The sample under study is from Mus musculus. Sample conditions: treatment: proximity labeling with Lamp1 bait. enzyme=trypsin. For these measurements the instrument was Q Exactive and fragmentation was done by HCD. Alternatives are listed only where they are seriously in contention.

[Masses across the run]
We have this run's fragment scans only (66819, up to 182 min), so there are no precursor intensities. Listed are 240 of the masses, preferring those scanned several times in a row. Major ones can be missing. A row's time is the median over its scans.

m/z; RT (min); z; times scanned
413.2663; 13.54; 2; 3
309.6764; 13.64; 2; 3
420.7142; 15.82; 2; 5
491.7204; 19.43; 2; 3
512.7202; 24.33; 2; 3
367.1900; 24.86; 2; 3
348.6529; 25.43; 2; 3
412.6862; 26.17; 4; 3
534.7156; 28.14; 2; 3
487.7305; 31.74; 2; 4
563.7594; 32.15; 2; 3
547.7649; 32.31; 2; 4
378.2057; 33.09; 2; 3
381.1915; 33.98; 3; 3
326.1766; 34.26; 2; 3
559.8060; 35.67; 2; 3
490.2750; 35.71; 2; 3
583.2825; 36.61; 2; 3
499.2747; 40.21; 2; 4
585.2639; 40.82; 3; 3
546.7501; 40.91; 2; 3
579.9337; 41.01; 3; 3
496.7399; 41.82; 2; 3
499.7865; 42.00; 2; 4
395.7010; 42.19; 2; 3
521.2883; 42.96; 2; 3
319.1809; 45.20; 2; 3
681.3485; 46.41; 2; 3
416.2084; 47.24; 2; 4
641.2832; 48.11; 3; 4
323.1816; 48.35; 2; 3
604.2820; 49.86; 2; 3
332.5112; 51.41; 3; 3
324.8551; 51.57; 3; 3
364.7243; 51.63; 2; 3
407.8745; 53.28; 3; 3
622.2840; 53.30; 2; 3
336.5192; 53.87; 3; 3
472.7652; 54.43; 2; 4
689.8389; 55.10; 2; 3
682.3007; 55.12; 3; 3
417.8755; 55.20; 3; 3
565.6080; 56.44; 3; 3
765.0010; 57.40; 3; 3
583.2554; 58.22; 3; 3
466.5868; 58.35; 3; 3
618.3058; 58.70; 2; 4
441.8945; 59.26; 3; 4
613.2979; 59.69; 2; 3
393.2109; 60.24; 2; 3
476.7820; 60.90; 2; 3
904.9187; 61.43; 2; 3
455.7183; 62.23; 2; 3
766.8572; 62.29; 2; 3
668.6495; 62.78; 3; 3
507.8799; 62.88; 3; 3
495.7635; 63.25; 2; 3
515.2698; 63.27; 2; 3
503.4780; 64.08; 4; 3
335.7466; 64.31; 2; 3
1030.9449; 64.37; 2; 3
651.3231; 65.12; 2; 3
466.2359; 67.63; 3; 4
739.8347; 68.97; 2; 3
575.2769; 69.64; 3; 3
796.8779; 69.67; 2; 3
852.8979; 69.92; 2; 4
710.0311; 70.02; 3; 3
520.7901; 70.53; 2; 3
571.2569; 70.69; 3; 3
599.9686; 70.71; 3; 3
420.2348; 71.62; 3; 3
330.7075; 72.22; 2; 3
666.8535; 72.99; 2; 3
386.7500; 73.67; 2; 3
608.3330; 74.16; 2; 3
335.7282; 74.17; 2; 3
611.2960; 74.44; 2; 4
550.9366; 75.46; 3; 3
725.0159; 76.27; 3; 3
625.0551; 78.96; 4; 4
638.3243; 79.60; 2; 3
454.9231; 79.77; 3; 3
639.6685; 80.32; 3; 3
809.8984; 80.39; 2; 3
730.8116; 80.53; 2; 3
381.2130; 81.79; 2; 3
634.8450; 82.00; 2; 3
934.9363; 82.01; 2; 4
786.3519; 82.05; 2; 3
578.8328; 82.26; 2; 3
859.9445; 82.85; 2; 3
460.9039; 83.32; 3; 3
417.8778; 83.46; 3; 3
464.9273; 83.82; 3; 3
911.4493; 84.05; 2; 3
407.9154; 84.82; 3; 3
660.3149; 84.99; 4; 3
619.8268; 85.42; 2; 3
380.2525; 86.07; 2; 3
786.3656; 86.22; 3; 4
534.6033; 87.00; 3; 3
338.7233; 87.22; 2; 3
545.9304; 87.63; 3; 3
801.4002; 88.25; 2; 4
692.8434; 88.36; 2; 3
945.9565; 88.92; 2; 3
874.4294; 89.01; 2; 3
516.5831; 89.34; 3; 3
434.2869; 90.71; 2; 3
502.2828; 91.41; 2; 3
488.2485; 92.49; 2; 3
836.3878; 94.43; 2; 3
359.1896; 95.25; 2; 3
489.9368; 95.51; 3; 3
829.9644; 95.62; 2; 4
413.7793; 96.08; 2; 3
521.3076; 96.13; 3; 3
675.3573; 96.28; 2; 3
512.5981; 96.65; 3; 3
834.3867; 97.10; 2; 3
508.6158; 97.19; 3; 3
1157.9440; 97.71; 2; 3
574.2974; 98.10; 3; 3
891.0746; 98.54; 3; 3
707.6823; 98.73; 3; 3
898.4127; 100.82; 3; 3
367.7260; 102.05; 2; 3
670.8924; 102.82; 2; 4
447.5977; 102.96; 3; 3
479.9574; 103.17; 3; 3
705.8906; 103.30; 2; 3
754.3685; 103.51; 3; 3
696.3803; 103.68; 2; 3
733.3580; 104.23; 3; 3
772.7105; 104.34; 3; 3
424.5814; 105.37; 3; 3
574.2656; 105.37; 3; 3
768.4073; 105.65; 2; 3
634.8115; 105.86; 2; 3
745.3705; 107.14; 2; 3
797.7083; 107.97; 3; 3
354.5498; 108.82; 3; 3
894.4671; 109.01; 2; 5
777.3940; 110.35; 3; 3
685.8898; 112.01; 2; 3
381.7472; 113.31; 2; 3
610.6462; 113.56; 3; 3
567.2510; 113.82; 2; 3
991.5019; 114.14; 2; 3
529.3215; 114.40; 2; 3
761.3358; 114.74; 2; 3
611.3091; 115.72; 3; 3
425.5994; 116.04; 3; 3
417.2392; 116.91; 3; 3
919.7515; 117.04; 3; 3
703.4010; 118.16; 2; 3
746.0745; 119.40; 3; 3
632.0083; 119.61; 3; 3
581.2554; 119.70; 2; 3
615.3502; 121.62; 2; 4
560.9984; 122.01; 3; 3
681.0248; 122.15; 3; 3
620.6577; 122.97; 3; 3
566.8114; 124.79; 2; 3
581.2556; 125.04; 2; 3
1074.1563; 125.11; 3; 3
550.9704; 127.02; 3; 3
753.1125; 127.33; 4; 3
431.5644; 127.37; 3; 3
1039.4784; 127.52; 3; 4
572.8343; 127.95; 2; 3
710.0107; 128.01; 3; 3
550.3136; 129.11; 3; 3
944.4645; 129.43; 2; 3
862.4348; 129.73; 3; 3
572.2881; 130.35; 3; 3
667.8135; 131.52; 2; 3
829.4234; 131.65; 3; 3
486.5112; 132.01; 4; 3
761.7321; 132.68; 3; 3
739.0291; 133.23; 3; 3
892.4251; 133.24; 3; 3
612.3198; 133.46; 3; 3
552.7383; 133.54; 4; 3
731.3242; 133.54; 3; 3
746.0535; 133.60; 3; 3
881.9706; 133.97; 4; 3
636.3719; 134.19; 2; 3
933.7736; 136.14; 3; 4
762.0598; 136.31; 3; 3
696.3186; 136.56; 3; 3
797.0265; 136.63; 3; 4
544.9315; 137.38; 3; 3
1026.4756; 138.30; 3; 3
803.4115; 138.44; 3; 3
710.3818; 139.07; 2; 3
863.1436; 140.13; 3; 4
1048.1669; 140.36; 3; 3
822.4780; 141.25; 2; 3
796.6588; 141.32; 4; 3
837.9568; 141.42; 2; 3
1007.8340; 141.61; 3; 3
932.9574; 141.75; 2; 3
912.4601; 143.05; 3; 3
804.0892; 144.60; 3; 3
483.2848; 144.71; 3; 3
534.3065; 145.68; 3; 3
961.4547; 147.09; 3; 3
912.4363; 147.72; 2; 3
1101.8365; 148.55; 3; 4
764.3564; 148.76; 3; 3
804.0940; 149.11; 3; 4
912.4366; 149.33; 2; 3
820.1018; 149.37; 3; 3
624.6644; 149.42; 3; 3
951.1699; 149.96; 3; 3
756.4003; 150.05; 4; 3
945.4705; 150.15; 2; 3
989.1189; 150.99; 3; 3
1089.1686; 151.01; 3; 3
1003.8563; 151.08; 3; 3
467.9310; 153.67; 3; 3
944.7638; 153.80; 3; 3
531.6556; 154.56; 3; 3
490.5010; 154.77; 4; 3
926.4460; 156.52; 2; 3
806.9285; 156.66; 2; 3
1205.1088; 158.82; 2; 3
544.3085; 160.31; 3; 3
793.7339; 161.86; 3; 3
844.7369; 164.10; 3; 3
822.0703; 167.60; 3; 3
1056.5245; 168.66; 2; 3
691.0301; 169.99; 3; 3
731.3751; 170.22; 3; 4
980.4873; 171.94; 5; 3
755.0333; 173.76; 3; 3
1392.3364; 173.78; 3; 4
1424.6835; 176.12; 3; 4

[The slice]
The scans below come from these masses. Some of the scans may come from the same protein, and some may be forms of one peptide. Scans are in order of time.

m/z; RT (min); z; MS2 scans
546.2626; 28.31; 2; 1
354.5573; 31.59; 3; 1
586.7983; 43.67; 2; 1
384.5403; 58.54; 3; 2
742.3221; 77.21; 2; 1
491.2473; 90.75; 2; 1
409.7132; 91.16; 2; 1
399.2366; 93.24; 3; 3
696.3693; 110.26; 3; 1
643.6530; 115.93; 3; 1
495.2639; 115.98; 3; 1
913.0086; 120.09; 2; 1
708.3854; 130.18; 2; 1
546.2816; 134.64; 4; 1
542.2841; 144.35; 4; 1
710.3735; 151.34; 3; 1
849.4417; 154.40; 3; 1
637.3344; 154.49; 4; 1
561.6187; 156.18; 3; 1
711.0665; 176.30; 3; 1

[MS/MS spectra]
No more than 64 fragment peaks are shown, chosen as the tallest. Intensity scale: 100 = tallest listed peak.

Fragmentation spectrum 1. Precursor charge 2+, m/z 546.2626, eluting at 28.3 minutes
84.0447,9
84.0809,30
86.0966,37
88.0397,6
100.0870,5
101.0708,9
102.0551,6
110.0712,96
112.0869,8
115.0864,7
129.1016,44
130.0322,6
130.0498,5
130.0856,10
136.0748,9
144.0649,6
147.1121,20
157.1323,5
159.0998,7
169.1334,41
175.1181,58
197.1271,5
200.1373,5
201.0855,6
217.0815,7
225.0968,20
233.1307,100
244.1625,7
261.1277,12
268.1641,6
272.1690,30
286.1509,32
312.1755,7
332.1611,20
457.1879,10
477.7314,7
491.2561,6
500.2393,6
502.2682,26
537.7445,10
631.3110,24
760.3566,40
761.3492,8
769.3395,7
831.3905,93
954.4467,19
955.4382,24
Fragment ions: 175.1181 y1; 502.2682 y4; 631.3110 y5; 760.3566 y6; 831.3905 y7; 261.1277 b2; 332.1611 b3; 286.1509 y2-NH3; 197.1271 b2-CH4SO; 268.1641 b3-CH4SO; 233.1307 a2; 537.7445 prec-NH3(2+); 201.0855 int(AE); 84.0447 imm. E-H2O; 86.0966 imm. L/I; 101.0708 imm. Q; 102.0551 imm. E; 112.0869 imm. R-NH3
Best match: M(ox)IAEEAQQR
Confidence: almost certain, 99%
From: L-2-hydroxyglutarate dehydrogenase, mitochondrial (L2hgdh, Q91YP0)

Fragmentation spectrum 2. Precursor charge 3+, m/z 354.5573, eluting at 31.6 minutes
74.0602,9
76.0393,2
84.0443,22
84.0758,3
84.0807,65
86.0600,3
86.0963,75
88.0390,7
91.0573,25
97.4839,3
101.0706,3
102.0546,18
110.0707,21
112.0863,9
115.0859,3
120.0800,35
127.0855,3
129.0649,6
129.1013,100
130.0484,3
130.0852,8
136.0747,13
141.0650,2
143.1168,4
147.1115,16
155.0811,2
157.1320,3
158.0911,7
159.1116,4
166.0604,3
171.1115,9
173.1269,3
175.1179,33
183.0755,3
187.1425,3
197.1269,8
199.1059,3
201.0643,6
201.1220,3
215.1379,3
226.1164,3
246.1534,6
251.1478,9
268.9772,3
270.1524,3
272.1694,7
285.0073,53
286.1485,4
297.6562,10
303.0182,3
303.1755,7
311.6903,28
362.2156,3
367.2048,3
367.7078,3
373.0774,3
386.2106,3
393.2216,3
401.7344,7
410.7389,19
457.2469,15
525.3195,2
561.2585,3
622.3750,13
Fragment ions: 175.1179 y1; 272.1694 y2; 525.3195 y4; 622.3750 y5; 311.6903 y5(2+); 362.2156 y6(2+); 410.7389 y7(2+); 158.0911 y1-NH3; 303.1755 y5-NH3(2+); 401.7344 y7-H2O(2+); 74.0602 imm. T; 84.0807 imm. K-NH3; 86.0963 imm. L/I; 112.0863 imm. R-NH3
Best match: LKPTPPRPR
Confidence: almost certain, 99%
From: Protein spire homolog 1 (Spire1, Q52KF3)

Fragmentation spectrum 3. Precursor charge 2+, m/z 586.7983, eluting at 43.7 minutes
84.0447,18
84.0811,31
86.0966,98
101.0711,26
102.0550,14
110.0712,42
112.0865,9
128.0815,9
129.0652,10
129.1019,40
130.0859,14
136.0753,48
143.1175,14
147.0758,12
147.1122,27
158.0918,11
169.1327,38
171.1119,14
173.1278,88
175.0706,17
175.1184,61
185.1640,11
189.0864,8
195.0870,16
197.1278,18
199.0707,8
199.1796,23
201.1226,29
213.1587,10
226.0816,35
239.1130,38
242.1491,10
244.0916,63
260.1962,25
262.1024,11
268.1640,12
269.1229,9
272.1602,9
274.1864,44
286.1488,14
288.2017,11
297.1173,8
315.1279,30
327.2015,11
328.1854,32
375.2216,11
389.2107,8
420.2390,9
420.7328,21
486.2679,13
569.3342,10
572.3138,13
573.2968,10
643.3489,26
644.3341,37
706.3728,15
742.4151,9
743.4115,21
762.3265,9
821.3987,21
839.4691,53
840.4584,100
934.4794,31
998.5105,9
Fragment ions: 175.1184 y1; 288.2017 y2; 706.3728 y6; 821.3987 y7; 934.4794 y8; 239.1130 b2; 158.0918 y1-NH3; 84.0447 imm. E-H2O; 86.0966 imm. L/I; 102.0550 imm. E; 110.0712 imm. H; 112.0865 imm. R-NH3
Best match: THIDTSTELR
Confidence: almost certain, 99%
From: Liprin-alpha-2 (Ppfia2, Q8BSS9)

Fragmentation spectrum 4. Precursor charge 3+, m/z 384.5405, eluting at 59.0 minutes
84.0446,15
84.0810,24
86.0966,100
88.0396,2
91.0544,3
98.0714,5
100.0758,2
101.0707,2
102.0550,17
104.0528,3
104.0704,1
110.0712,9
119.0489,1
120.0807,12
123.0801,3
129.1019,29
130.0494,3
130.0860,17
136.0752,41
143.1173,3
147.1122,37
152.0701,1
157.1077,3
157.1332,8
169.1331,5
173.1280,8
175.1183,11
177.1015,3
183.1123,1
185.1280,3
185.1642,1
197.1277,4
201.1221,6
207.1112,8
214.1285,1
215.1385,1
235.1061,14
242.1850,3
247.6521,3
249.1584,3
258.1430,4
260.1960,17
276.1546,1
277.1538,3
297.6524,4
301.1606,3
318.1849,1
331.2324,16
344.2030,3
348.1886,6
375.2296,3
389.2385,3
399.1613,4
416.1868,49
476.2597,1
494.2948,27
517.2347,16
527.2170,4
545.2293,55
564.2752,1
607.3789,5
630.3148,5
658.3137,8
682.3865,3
Fragment ions: 147.1122 y1; 260.1960 y2; 331.2324 y3; 494.2948 y4; 247.6521 y4(2+); 607.3789 y5; 214.1285 b2; 301.1606 b3; 416.1868 b4; 545.2293 b5; 658.3137 b6; 129.1019 y1-H2O; 130.0860 y1-NH3; 242.1850 y2-H2O; 399.1613 b4-NH3; 527.2170 b5-H2O; 517.2347 a5; 630.3148 a6; 157.1332 int(AI-CO); 185.1280 int(AI); 207.1112 int(YA-CO); 235.1061 int(YA); 249.1584 int(LY-CO); 277.1538 int(LY); 348.1886 int(LYA); 84.0446 imm. E-H2O; 84.0810 imm. K-NH3; 86.0966 imm. L/I; 88.0396 imm. D; 102.0550 imm. E; 136.0752 imm. Y
Best match: RGSDELYAIK
Confidence: almost certain, 99%
From: Protein kinase C gamma type (Prkcg, P63318)

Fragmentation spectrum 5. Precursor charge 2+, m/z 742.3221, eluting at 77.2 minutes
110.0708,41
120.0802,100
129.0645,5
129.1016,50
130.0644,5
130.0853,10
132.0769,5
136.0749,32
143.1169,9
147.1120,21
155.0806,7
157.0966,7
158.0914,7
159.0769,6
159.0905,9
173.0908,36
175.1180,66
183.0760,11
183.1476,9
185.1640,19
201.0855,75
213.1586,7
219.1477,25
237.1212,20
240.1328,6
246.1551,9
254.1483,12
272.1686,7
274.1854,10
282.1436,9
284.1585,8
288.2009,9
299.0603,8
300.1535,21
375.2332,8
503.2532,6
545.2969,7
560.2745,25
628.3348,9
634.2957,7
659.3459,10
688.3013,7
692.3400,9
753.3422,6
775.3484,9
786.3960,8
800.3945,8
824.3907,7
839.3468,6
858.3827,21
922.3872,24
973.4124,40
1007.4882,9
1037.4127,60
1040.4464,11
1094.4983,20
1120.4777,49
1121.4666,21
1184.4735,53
Fragment ions: 175.1180 y1; 288.2009 y2; 545.2969 y4; 692.3400 y5; 922.3872 y7; 1037.4127 y8; 1184.4735 y9; 201.0855 b2; 300.1535 b3; 158.0914 y1-NH3; 628.3348 y5-CH4SO; 973.4124 y8-CH4SO; 1120.4777 y9-CH4SO; 183.0760 b2-H2O; 282.1436 b3-H2O; 173.0908 a2; 120.0802 imm. F
Best match: EAVFDDDM(ox)EQLR
Confidence: almost certain, 99%
From: CLIP-associating protein 1 (Clasp1, Q80TV8)

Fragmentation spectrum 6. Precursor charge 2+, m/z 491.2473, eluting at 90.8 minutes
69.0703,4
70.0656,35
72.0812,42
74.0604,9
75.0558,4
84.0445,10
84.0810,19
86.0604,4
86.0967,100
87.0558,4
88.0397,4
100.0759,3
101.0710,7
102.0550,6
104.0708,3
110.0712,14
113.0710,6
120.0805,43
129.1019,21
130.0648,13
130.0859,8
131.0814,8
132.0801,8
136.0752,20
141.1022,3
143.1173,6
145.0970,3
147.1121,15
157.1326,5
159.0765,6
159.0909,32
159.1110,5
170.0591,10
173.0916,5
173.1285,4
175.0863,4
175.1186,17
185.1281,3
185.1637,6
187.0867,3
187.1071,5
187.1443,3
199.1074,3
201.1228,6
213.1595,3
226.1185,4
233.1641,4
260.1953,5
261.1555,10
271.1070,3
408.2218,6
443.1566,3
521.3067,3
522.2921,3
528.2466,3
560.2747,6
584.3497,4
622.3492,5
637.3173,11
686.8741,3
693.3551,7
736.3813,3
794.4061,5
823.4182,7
Fragment ions: 147.1121 y1; 260.1953 y2; 522.2921 y4; 637.3173 y5; 736.3813 y6; 823.4182 y7; 159.0765 b2; 129.1019 y1-H2O; 130.0859 y1-NH3; 131.0814 a2; 72.0812 imm. V; 74.0604 imm. T; 84.0810 imm. K-NH3; 86.0967 imm. L/I; 88.0397 imm. D; 120.0805 imm. F
Best match: GTSVDDFLK
Confidence: highly likely, 95%
From: RIMS-binding protein 2 (Rimbp2, Q80U40)

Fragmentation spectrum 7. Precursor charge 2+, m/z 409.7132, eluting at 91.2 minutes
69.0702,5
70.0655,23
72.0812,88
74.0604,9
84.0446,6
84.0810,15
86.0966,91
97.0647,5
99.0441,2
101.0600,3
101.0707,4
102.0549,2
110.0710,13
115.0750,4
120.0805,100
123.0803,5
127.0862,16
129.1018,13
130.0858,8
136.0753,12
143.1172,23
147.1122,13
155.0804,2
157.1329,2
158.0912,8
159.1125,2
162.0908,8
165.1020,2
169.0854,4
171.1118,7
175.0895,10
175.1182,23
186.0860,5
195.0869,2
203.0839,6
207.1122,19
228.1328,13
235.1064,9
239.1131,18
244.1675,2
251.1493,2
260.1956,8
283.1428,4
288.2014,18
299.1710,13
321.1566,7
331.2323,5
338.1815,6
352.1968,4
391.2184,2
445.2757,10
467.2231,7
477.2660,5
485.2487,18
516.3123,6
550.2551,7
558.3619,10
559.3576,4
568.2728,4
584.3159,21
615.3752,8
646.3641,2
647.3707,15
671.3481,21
Fragment ions: none
Best match: unidentified
Some peaks fit a peptide that may have been co-isolated: THIDTVINALK [z=3] - 147.1122 y1; 239.1131 b2; 260.1956 y2; 331.2323 y3; 352.1968 b3; 445.2757 y4; 467.2231 b4; 558.3619 y5; 568.2728 b5

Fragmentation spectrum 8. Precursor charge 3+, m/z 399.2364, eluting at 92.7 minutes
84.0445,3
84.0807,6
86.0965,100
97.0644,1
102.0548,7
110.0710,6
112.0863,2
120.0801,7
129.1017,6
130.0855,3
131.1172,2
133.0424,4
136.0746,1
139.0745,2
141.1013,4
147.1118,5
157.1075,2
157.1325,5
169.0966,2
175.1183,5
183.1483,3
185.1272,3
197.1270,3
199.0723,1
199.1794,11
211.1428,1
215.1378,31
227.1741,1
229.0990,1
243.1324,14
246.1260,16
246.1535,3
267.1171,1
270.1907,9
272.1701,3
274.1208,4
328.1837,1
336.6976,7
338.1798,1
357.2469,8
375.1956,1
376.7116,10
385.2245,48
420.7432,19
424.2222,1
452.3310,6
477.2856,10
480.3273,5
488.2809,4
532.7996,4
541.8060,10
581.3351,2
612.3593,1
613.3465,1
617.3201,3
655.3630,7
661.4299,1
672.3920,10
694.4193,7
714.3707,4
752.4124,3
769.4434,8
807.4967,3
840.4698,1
Fragment ions: 175.1183 y1; 272.1701 y2; 672.3920 y5; 336.6976 y5(2+); 769.4434 y6; 385.2245 y6(2+); 420.7432 y7(2+); 477.2856 y8(2+); 541.8060 y9(2+); 243.1324 b2; 157.1075 y1-H2O; 655.3630 y5-NH3; 328.1837 y5-NH3(2+); 752.4124 y6-NH3; 376.7116 y6-NH3(2+); 532.7996 y9-H2O(2+); 215.1378 a2; 141.1013 int(AP-CO); 157.1325 int(IA-CO); 169.0966 int(AP); 185.1272 int(IA); 84.0445 imm. E-H2O; 86.0965 imm. L/I; 102.0548 imm. E; 112.0863 imm. R-NH3; 120.0801 imm. F
Best match: LEIAPPFRPR
Confidence: almost certain, 99%
From: Protein kinase C gamma type (Prkcg, P63318)

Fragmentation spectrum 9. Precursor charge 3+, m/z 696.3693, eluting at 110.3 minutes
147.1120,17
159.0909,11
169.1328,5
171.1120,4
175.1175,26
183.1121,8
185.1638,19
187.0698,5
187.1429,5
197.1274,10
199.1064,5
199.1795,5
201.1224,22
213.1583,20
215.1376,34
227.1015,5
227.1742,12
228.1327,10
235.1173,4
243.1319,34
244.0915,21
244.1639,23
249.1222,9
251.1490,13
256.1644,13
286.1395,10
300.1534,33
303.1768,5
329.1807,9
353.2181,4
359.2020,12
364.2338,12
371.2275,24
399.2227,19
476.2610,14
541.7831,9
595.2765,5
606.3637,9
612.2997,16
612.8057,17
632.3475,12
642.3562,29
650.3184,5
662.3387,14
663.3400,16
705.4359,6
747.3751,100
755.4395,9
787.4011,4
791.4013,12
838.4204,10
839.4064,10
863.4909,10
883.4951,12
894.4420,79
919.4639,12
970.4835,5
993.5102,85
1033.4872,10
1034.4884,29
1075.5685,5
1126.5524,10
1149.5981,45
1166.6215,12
Fragment ions: 175.1175 y1; 303.1768 y2; 642.3562 y5; 755.4395 y6; 883.4951 y7; 1166.6215 y9; 838.4204 y13(2+); 663.3400 y16(3+); 213.1583 b2; 1149.5981 y9-NH3; 185.1638 a2; 159.0909 imm. W
Best match: VLAQPHQM(ox)PWQLPLEQR
Confidence: highly likely, 85%
From: RIMS-binding protein 2 (Rimbp2, Q80U40)

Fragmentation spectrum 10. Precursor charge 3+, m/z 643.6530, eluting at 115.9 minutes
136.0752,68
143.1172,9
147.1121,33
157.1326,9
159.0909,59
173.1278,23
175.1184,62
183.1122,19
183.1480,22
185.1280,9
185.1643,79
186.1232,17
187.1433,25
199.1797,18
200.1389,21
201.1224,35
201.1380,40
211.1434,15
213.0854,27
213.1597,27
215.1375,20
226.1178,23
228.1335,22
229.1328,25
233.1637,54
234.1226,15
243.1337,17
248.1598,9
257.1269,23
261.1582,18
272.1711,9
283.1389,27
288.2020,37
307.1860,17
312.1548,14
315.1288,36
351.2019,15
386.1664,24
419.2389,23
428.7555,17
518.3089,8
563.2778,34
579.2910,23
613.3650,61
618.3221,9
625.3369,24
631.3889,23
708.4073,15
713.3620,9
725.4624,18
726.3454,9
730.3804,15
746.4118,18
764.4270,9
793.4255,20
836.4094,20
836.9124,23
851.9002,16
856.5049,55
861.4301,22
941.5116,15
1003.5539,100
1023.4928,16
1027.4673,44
Fragment ions: 175.1184 y1; 419.2389 y3; 518.3089 y4; 631.3889 y5; 856.5049 y7; 428.7555 y7(2+); 201.1224 b2; 183.1122 b2-H2O; 312.1548 b3-H2O; 173.1278 a2
Best match: ISELSGC(cam)NPDPQIVPFR
Confidence: highly likely, 90%
From: L-2-hydroxyglutarate dehydrogenase, mitochondrial (L2hgdh, Q91YP0)

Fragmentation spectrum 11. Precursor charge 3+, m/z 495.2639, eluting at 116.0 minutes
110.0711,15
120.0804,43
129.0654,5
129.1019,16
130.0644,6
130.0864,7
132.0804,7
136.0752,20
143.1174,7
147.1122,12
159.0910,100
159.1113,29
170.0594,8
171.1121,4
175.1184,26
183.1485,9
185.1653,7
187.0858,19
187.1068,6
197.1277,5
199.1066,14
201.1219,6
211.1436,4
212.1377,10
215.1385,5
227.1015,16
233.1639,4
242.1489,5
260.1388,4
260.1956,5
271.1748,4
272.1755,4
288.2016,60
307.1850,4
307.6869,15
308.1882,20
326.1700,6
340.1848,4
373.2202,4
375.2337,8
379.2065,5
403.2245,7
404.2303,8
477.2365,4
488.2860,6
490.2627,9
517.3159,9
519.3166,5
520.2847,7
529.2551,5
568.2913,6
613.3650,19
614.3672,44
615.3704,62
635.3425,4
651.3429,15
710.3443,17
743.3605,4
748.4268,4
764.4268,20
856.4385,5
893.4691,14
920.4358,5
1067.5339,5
Fragment ions: 175.1184 y1; 288.2016 y2; 375.2337 y3; 490.2627 y4; 710.3443 y6; 271.1748 y2-NH3; 477.2365 y8-NH3(2+); 260.1388 a2; 373.2202 int(KPF); 120.0804 imm. F; 136.0752 imm. Y; 159.0910 imm. W
Best match: TWKPFIGYDSLR selected as M+1
Confidence: almost certain, 98%
From: DDHD domain containing 1 (Ddhd1, F8WIJ5)

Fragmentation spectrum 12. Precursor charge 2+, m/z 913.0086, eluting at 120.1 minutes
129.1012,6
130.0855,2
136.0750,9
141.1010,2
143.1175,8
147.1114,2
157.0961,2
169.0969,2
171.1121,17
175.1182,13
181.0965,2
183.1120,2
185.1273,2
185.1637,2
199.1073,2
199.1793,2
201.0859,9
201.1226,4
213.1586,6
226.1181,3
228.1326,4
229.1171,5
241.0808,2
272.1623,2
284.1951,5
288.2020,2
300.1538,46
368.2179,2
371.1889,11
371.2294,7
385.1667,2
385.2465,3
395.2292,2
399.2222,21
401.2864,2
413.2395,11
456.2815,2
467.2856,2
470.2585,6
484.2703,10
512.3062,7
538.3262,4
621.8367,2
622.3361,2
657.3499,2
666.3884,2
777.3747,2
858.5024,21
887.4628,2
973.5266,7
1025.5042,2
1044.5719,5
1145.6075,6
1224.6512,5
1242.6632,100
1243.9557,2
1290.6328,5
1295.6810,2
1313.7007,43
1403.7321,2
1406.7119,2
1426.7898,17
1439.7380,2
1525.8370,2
Fragment ions: 175.1182 y1; 288.2020 y2; 401.2864 y3; 858.5024 y8; 973.5266 y9; 1044.5719 y10; 1145.6075 y11; 1242.6632 y12; 621.8367 y12(2+); 1313.7007 y13; 657.3499 y13(2+); 1426.7898 y14; 171.1121 b2; 300.1538 b3; 399.2222 b4; 512.3062 b5; 1295.6810 b14; 1224.6512 y12-H2O; 1406.7119 b15-H2O; 143.1175 a2; 272.1623 a3; 371.2294 a4; 141.1010 int(AP-CO); 169.0969 int(AP); 181.0965 int(PT-H2O); 185.1273 int(IA); 185.1637 int(VI-CO); 199.1073 int(PT); 201.0859 int(AE); 201.1226 int(EV-CO); 213.1586 int(VI); 229.1171 int(EV); 284.1951 int(VIA); 413.2395 int(AEVI); 622.3361 y12(2+) isotope
Best match: VAEVIAPTADGTAVELIR
Confidence: almost certain, 99%
From: RIMS-binding protein 2 (Rimbp2, Q80U40)

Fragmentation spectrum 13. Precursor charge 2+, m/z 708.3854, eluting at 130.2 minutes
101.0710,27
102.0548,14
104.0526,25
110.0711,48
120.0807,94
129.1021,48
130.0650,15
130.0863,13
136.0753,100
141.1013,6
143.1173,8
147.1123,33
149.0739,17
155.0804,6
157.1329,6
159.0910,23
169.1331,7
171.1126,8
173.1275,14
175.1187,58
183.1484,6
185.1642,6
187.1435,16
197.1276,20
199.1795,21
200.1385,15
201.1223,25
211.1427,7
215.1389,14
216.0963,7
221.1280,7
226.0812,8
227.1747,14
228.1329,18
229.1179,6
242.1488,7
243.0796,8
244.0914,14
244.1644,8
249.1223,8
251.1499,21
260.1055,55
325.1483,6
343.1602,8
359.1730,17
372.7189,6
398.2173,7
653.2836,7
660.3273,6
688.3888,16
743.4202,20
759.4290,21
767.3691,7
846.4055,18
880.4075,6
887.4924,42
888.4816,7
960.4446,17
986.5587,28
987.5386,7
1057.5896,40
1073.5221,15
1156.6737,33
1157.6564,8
Fragment ions: 175.1187 y1; 688.3888 y6; 759.4290 y7; 887.4924 y8; 986.5587 y9; 1057.5896 y10; 1156.6737 y11; 260.1055 b2; 359.1730 b3; 243.0796 b2-NH3; 101.0710 imm. Q; 102.0548 imm. E; 104.0526 imm. M
Best match: MQVAVQAAESLLR
Confidence: almost certain, 99%
From: Spectrin beta chain (Sptbn4, E9PX29)

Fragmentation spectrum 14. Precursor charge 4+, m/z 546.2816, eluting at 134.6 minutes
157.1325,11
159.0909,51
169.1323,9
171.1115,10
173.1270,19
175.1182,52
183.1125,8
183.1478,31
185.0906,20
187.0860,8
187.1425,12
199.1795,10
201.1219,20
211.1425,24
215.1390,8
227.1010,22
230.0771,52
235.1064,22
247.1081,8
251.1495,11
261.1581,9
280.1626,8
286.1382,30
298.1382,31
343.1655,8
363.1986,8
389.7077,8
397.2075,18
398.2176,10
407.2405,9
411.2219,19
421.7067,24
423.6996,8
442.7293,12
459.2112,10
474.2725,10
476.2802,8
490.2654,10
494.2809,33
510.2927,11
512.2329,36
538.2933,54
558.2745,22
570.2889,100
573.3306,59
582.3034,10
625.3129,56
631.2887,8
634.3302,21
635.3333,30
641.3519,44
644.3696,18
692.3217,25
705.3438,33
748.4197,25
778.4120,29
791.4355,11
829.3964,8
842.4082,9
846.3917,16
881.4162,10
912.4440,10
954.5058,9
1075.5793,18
Fragment ions: 175.1182 y1; 459.2112 y3; 558.2745 y4; 705.3438 y5; 842.4082 y6; 421.7067 y6(2+); 570.2889 y9(2+); 211.1425 b2; 411.2219 b4; 510.2927 b5; 625.3129 b6; 829.3964 b8; 494.2809 y4-CH4SO; 641.3519 y5-CH4SO; 778.4120 y6-CH4SO; 389.7077 y6-CH4SO(2+); 1075.5793 y9-CH4SO; 538.2933 y9-CH4SO(2+); 912.4440 b9-H2O; 183.1478 a2; 286.1382 int(AVD); 298.1382 int(PEA); 397.2075 int(PEAV); 398.2176 int(LHF); 512.2329 int(PEAVD); 582.3034 int(PSLHF)
Best match: LPEAVDFGTLPSLHFVHM(ox)R
Confidence: almost certain, 99%
From: G-rich sequence factor 1 (Grsf1, Q8C5Q4)

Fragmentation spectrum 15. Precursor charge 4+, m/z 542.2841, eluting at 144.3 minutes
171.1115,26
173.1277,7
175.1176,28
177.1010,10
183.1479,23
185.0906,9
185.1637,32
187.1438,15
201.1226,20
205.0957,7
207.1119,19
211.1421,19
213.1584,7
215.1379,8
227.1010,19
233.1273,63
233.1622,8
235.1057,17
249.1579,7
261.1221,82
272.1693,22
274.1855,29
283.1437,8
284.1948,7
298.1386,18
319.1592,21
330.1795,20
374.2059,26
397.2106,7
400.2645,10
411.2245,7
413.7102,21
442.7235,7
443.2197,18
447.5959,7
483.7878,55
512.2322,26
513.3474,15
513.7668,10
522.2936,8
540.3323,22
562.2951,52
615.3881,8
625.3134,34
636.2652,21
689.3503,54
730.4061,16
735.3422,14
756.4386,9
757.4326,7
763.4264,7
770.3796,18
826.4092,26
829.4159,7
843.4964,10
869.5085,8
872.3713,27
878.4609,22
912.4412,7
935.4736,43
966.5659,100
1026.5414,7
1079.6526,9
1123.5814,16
Compared with scan 14, the neutral mass is about 15.99 Da lighter. The peaks in common include that scan's b2, b4, b6, b8 and y1. Shifted by that mass, divided by the ion's charge: that scan's y3 to 443.2197, y5 to 689.3503, y6 to 826.4092, y6(2+) to 413.7102, y9(2+) to 562.2951.
Fragment ions: 175.1176 y1; 443.2197 y3; 689.3503 y5; 826.4092 y6; 413.7102 y6(2+); 1026.5414 y8; 513.7668 y8(2+); 1123.5814 y9; 562.2951 y9(2+); 878.4609 y15(2+); 211.1421 b2; 411.2245 b4; 625.3134 b6; 829.4159 b8; 912.4412 b9-H2O; 183.1479 a2; 298.1386 int(PEA); 397.2106 int(PEAV); 512.2322 int(PEAVD)
Best match: LPEAVDFGTLPSLHFVHMR
Confidence: almost certain, 99%
From: G-rich sequence factor 1 (Grsf1, Q8C5Q4)

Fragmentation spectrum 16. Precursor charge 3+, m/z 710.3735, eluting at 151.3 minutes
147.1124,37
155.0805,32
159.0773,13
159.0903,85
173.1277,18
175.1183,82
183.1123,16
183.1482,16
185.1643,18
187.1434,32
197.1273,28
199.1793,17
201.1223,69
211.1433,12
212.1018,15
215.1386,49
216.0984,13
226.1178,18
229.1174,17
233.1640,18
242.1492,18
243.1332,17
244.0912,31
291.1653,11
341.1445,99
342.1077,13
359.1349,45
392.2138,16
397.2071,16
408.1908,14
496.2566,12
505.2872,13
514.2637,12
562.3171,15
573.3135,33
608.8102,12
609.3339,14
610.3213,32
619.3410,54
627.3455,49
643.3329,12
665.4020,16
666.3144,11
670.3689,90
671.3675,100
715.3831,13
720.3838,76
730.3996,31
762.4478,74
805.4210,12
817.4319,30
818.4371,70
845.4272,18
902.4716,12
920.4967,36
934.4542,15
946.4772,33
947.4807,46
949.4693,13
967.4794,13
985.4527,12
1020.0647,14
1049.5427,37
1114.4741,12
Fragment ions: 147.1124 y1; 291.1653 y3; 392.2138 y4; 562.3171 y6; 619.3410 y7; 720.3838 y8; 920.4967 y10; 1049.5427 y11; 242.1492 b2; 514.2637 b5; 627.3455 b6; 967.4794 b9; 496.2566 b5-H2O; 609.3339 b6-H2O; 610.3213 b6-NH3; 949.4693 b9-H2O; 216.0984 int(TGG); 341.1445 int(PQD)
Best match: QLNSALPQDIESLTGGLTGSK
Confidence: almost certain, 99%
From: Liprin-alpha-2 (Ppfia2, Q8BSS9)

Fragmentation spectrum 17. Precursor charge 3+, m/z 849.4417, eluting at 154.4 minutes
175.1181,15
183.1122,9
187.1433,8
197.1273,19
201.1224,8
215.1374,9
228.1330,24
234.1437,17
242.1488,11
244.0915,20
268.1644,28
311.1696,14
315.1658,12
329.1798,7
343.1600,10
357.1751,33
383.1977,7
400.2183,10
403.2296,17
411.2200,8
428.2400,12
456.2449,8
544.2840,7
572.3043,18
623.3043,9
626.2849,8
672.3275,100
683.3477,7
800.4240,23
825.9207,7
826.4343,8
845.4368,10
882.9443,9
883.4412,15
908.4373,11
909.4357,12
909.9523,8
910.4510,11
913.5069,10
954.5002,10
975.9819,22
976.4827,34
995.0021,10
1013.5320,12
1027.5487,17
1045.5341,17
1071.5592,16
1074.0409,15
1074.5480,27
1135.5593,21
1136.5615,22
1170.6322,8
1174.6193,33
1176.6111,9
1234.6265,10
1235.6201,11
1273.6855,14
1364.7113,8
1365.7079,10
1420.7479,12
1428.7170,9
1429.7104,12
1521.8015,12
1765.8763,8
Fragment ions: 175.1181 y1; 403.2296 y3; 672.3275 y6; 800.4240 y7; 913.5069 y8; 1027.5487 y9; 1174.6193 y10; 1273.6855 y11; 1420.7479 y12; 1521.8015 y13; 825.9207 y14(2+); 882.9443 y15(2+); 975.9819 y16(2+); 1074.0409 y18(2+); 400.2183 b4; 268.1644 b3-H2O; 311.1696 int(NPV); 329.1798 int(TLN); 883.4412 y15(2+) isotope; 976.4827 y16(2+) isotope; 1074.5480 y18(2+) isotope
Best match: ATLNPVWNETFVFNLKPGDVER
Confidence: almost certain, 99%
From: Protein kinase C gamma type (Prkcg, P63318)

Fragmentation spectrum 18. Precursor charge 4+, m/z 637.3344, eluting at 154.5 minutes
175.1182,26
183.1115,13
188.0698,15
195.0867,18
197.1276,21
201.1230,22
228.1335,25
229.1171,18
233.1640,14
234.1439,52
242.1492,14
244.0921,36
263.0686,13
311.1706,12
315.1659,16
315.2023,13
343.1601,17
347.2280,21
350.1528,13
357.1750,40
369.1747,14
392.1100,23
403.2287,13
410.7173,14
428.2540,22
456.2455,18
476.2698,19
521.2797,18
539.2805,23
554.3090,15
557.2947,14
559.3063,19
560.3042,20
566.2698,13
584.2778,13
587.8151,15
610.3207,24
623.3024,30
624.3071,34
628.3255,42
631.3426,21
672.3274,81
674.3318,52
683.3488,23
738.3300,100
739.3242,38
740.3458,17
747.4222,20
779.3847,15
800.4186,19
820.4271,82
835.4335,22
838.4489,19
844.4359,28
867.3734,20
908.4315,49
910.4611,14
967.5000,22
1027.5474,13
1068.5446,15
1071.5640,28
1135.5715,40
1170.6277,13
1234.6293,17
The same neutral mass as scan 17, at another charge and at about the same time. Shared peaks include scan 17's y1, y3, y6, y7 and y9.
Fragment ions: 175.1182 y1; 403.2287 y3; 672.3274 y6; 800.4186 y7; 1027.5474 y9; 587.8151 y10(2+)
Best match: ATLNPVWNETFVFNLKPGDVER
Confidence: highly likely, 90%
From: Protein kinase C gamma type (Prkcg, P63318)

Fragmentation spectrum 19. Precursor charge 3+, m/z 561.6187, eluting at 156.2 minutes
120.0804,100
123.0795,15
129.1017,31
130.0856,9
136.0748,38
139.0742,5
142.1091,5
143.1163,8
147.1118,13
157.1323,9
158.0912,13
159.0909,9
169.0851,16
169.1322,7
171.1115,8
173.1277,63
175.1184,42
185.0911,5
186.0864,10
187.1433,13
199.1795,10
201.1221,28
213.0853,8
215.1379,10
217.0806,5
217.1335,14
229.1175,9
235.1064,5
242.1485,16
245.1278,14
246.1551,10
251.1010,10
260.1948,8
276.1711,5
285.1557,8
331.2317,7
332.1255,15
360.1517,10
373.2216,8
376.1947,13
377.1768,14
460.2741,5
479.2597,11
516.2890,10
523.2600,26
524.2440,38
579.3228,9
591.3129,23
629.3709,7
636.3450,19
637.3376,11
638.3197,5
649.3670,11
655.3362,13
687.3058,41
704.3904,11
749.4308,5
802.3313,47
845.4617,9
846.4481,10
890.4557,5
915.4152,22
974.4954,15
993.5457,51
Fragment ions: 175.1184 y1; 377.1768 y3; 524.2440 y4; 687.3058 y5; 802.3313 y6; 915.4152 y7; 242.1485 b2; 655.3362 b6; 158.0912 y1-NH3; 360.1517 y3-NH3; 285.1557 int(QVG); 120.0804 imm. F; 136.0748 imm. Y
Best match: LQVGQELIDYFSDR
Confidence: almost certain, 99%
From: CLIP-associating protein 1 (Clasp1, Q80TV8)
Probable co-eluting peptide: SLDPFKPFIIFSNR [z=3] - 201.1221 b2; 376.1947 y3; 523.2600 y4; 636.3450 y5; 749.4308 y6; 993.5457 y8

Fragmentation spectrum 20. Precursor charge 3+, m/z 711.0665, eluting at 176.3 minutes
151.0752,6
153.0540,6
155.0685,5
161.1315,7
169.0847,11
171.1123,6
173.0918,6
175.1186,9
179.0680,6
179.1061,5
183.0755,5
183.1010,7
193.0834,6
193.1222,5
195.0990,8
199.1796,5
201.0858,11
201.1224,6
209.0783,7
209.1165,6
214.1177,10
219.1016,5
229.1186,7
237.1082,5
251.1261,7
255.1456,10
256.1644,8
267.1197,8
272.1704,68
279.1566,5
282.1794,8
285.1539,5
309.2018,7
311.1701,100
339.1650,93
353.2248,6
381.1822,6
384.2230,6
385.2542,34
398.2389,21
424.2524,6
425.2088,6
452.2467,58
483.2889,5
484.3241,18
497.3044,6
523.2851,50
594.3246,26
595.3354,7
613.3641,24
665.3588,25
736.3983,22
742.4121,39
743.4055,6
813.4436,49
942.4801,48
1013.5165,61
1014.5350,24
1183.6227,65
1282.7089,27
Fragment ions: 175.1186 y1; 272.1704 y2; 385.2542 y3; 484.3241 y4; 613.3641 y5; 742.4121 y6; 813.4436 y7; 942.4801 y8; 1013.5165 y9; 1183.6227 y11; 1282.7089 y12; 183.0755 b2; 339.1650 b4; 452.2467 b5; 523.2851 b6; 594.3246 b7; 665.3588 b8; 736.3983 b9; 255.1456 y2-NH3; 311.1701 a4; 424.2524 a5; 171.1123 int(GL); 173.0918 int(AE-CO); 201.0858 int(AE); 201.1224 int(EV-CO); 214.1177 int(AAA); 229.1186 int(EV); 256.1644 int(LAA); 285.1539 int(AAAA)
Best match: (pyro)-QAGVLAAAALVGLAEAEEVLPR
Confidence: almost certain, 99%
From: L-threonine aldolase (Tha1, Q6XPS7)

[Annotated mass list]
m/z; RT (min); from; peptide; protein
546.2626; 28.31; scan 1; M(ox)IAEEAQQR; L2hgdh
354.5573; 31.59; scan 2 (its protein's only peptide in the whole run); LKPTPPRPR; Spire1 (rests on one peptide)
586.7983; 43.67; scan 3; THIDTSTELR; Ppfia2
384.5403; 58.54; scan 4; RGSDELYAIK; Prkcg
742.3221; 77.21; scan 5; EAVFDDDM(ox)EQLR; Clasp1
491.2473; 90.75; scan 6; GTSVDDFLK; Rimbp2
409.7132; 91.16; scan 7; unknown; -
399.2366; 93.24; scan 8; LEIAPPFRPR; Prkcg
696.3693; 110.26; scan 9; VLAQPHQM(ox)PWQLPLEQR; Rimbp2
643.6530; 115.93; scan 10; ISELSGC(cam)NPDPQIVPFR; L2hgdh
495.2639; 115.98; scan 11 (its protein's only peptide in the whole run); TWKPFIGYDSLR selected as M+1; Ddhd1 (rests on one peptide)
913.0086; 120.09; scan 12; VAEVIAPTADGTAVELIR; Rimbp2
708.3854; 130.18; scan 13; MQVAVQAAESLLR; Sptbn4
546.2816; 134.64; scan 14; LPEAVDFGTLPSLHFVHM(ox)R; Grsf1
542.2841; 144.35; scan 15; LPEAVDFGTLPSLHFVHMR; Grsf1
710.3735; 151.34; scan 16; QLNSALPQDIESLTGGLTGSK; Ppfia2
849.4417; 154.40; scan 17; ATLNPVWNETFVFNLKPGDVER; Prkcg
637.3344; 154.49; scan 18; ATLNPVWNETFVFNLKPGDVER; Prkcg
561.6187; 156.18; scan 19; LQVGQELIDYFSDR; Clasp1
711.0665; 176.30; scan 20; (pyro)-QAGVLAAAALVGLAEAEEVLPR; Tha1

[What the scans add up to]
- Scans 1 and 10: 2 peptides of L-2-hydroxyglutarate dehydrogenase, mitochondrial (L2hgdh, Q91YP0). These scans cover residues 267-283 and 453-461 of its 464 residues.
- Scans 3 and 16: 2 peptides of Liprin-alpha-2 (Ppfia2, Q8BSS9). These scans cover residues 76-96 and 547-556 of its 1257 residues.
- Scans 4, 8, 17 and 18: 3 peptides of Protein kinase C gamma type (Prkcg, P63318). These scans cover residues 217-238, 371-380 and 625-634 of its 697 residues.
- Scans 5 and 19: 2 peptides of CLIP-associating protein 1 (Clasp1, Q80TV8). These scans cover residues 21-34 and 1280-1291 of its 1535 residues.
- Scans 6, 9 and 12: 3 peptides of RIMS-binding protein 2 (Rimbp2, Q80U40). These scans cover residues 468-484, 550-567 and 735-743 of its 1072 residues.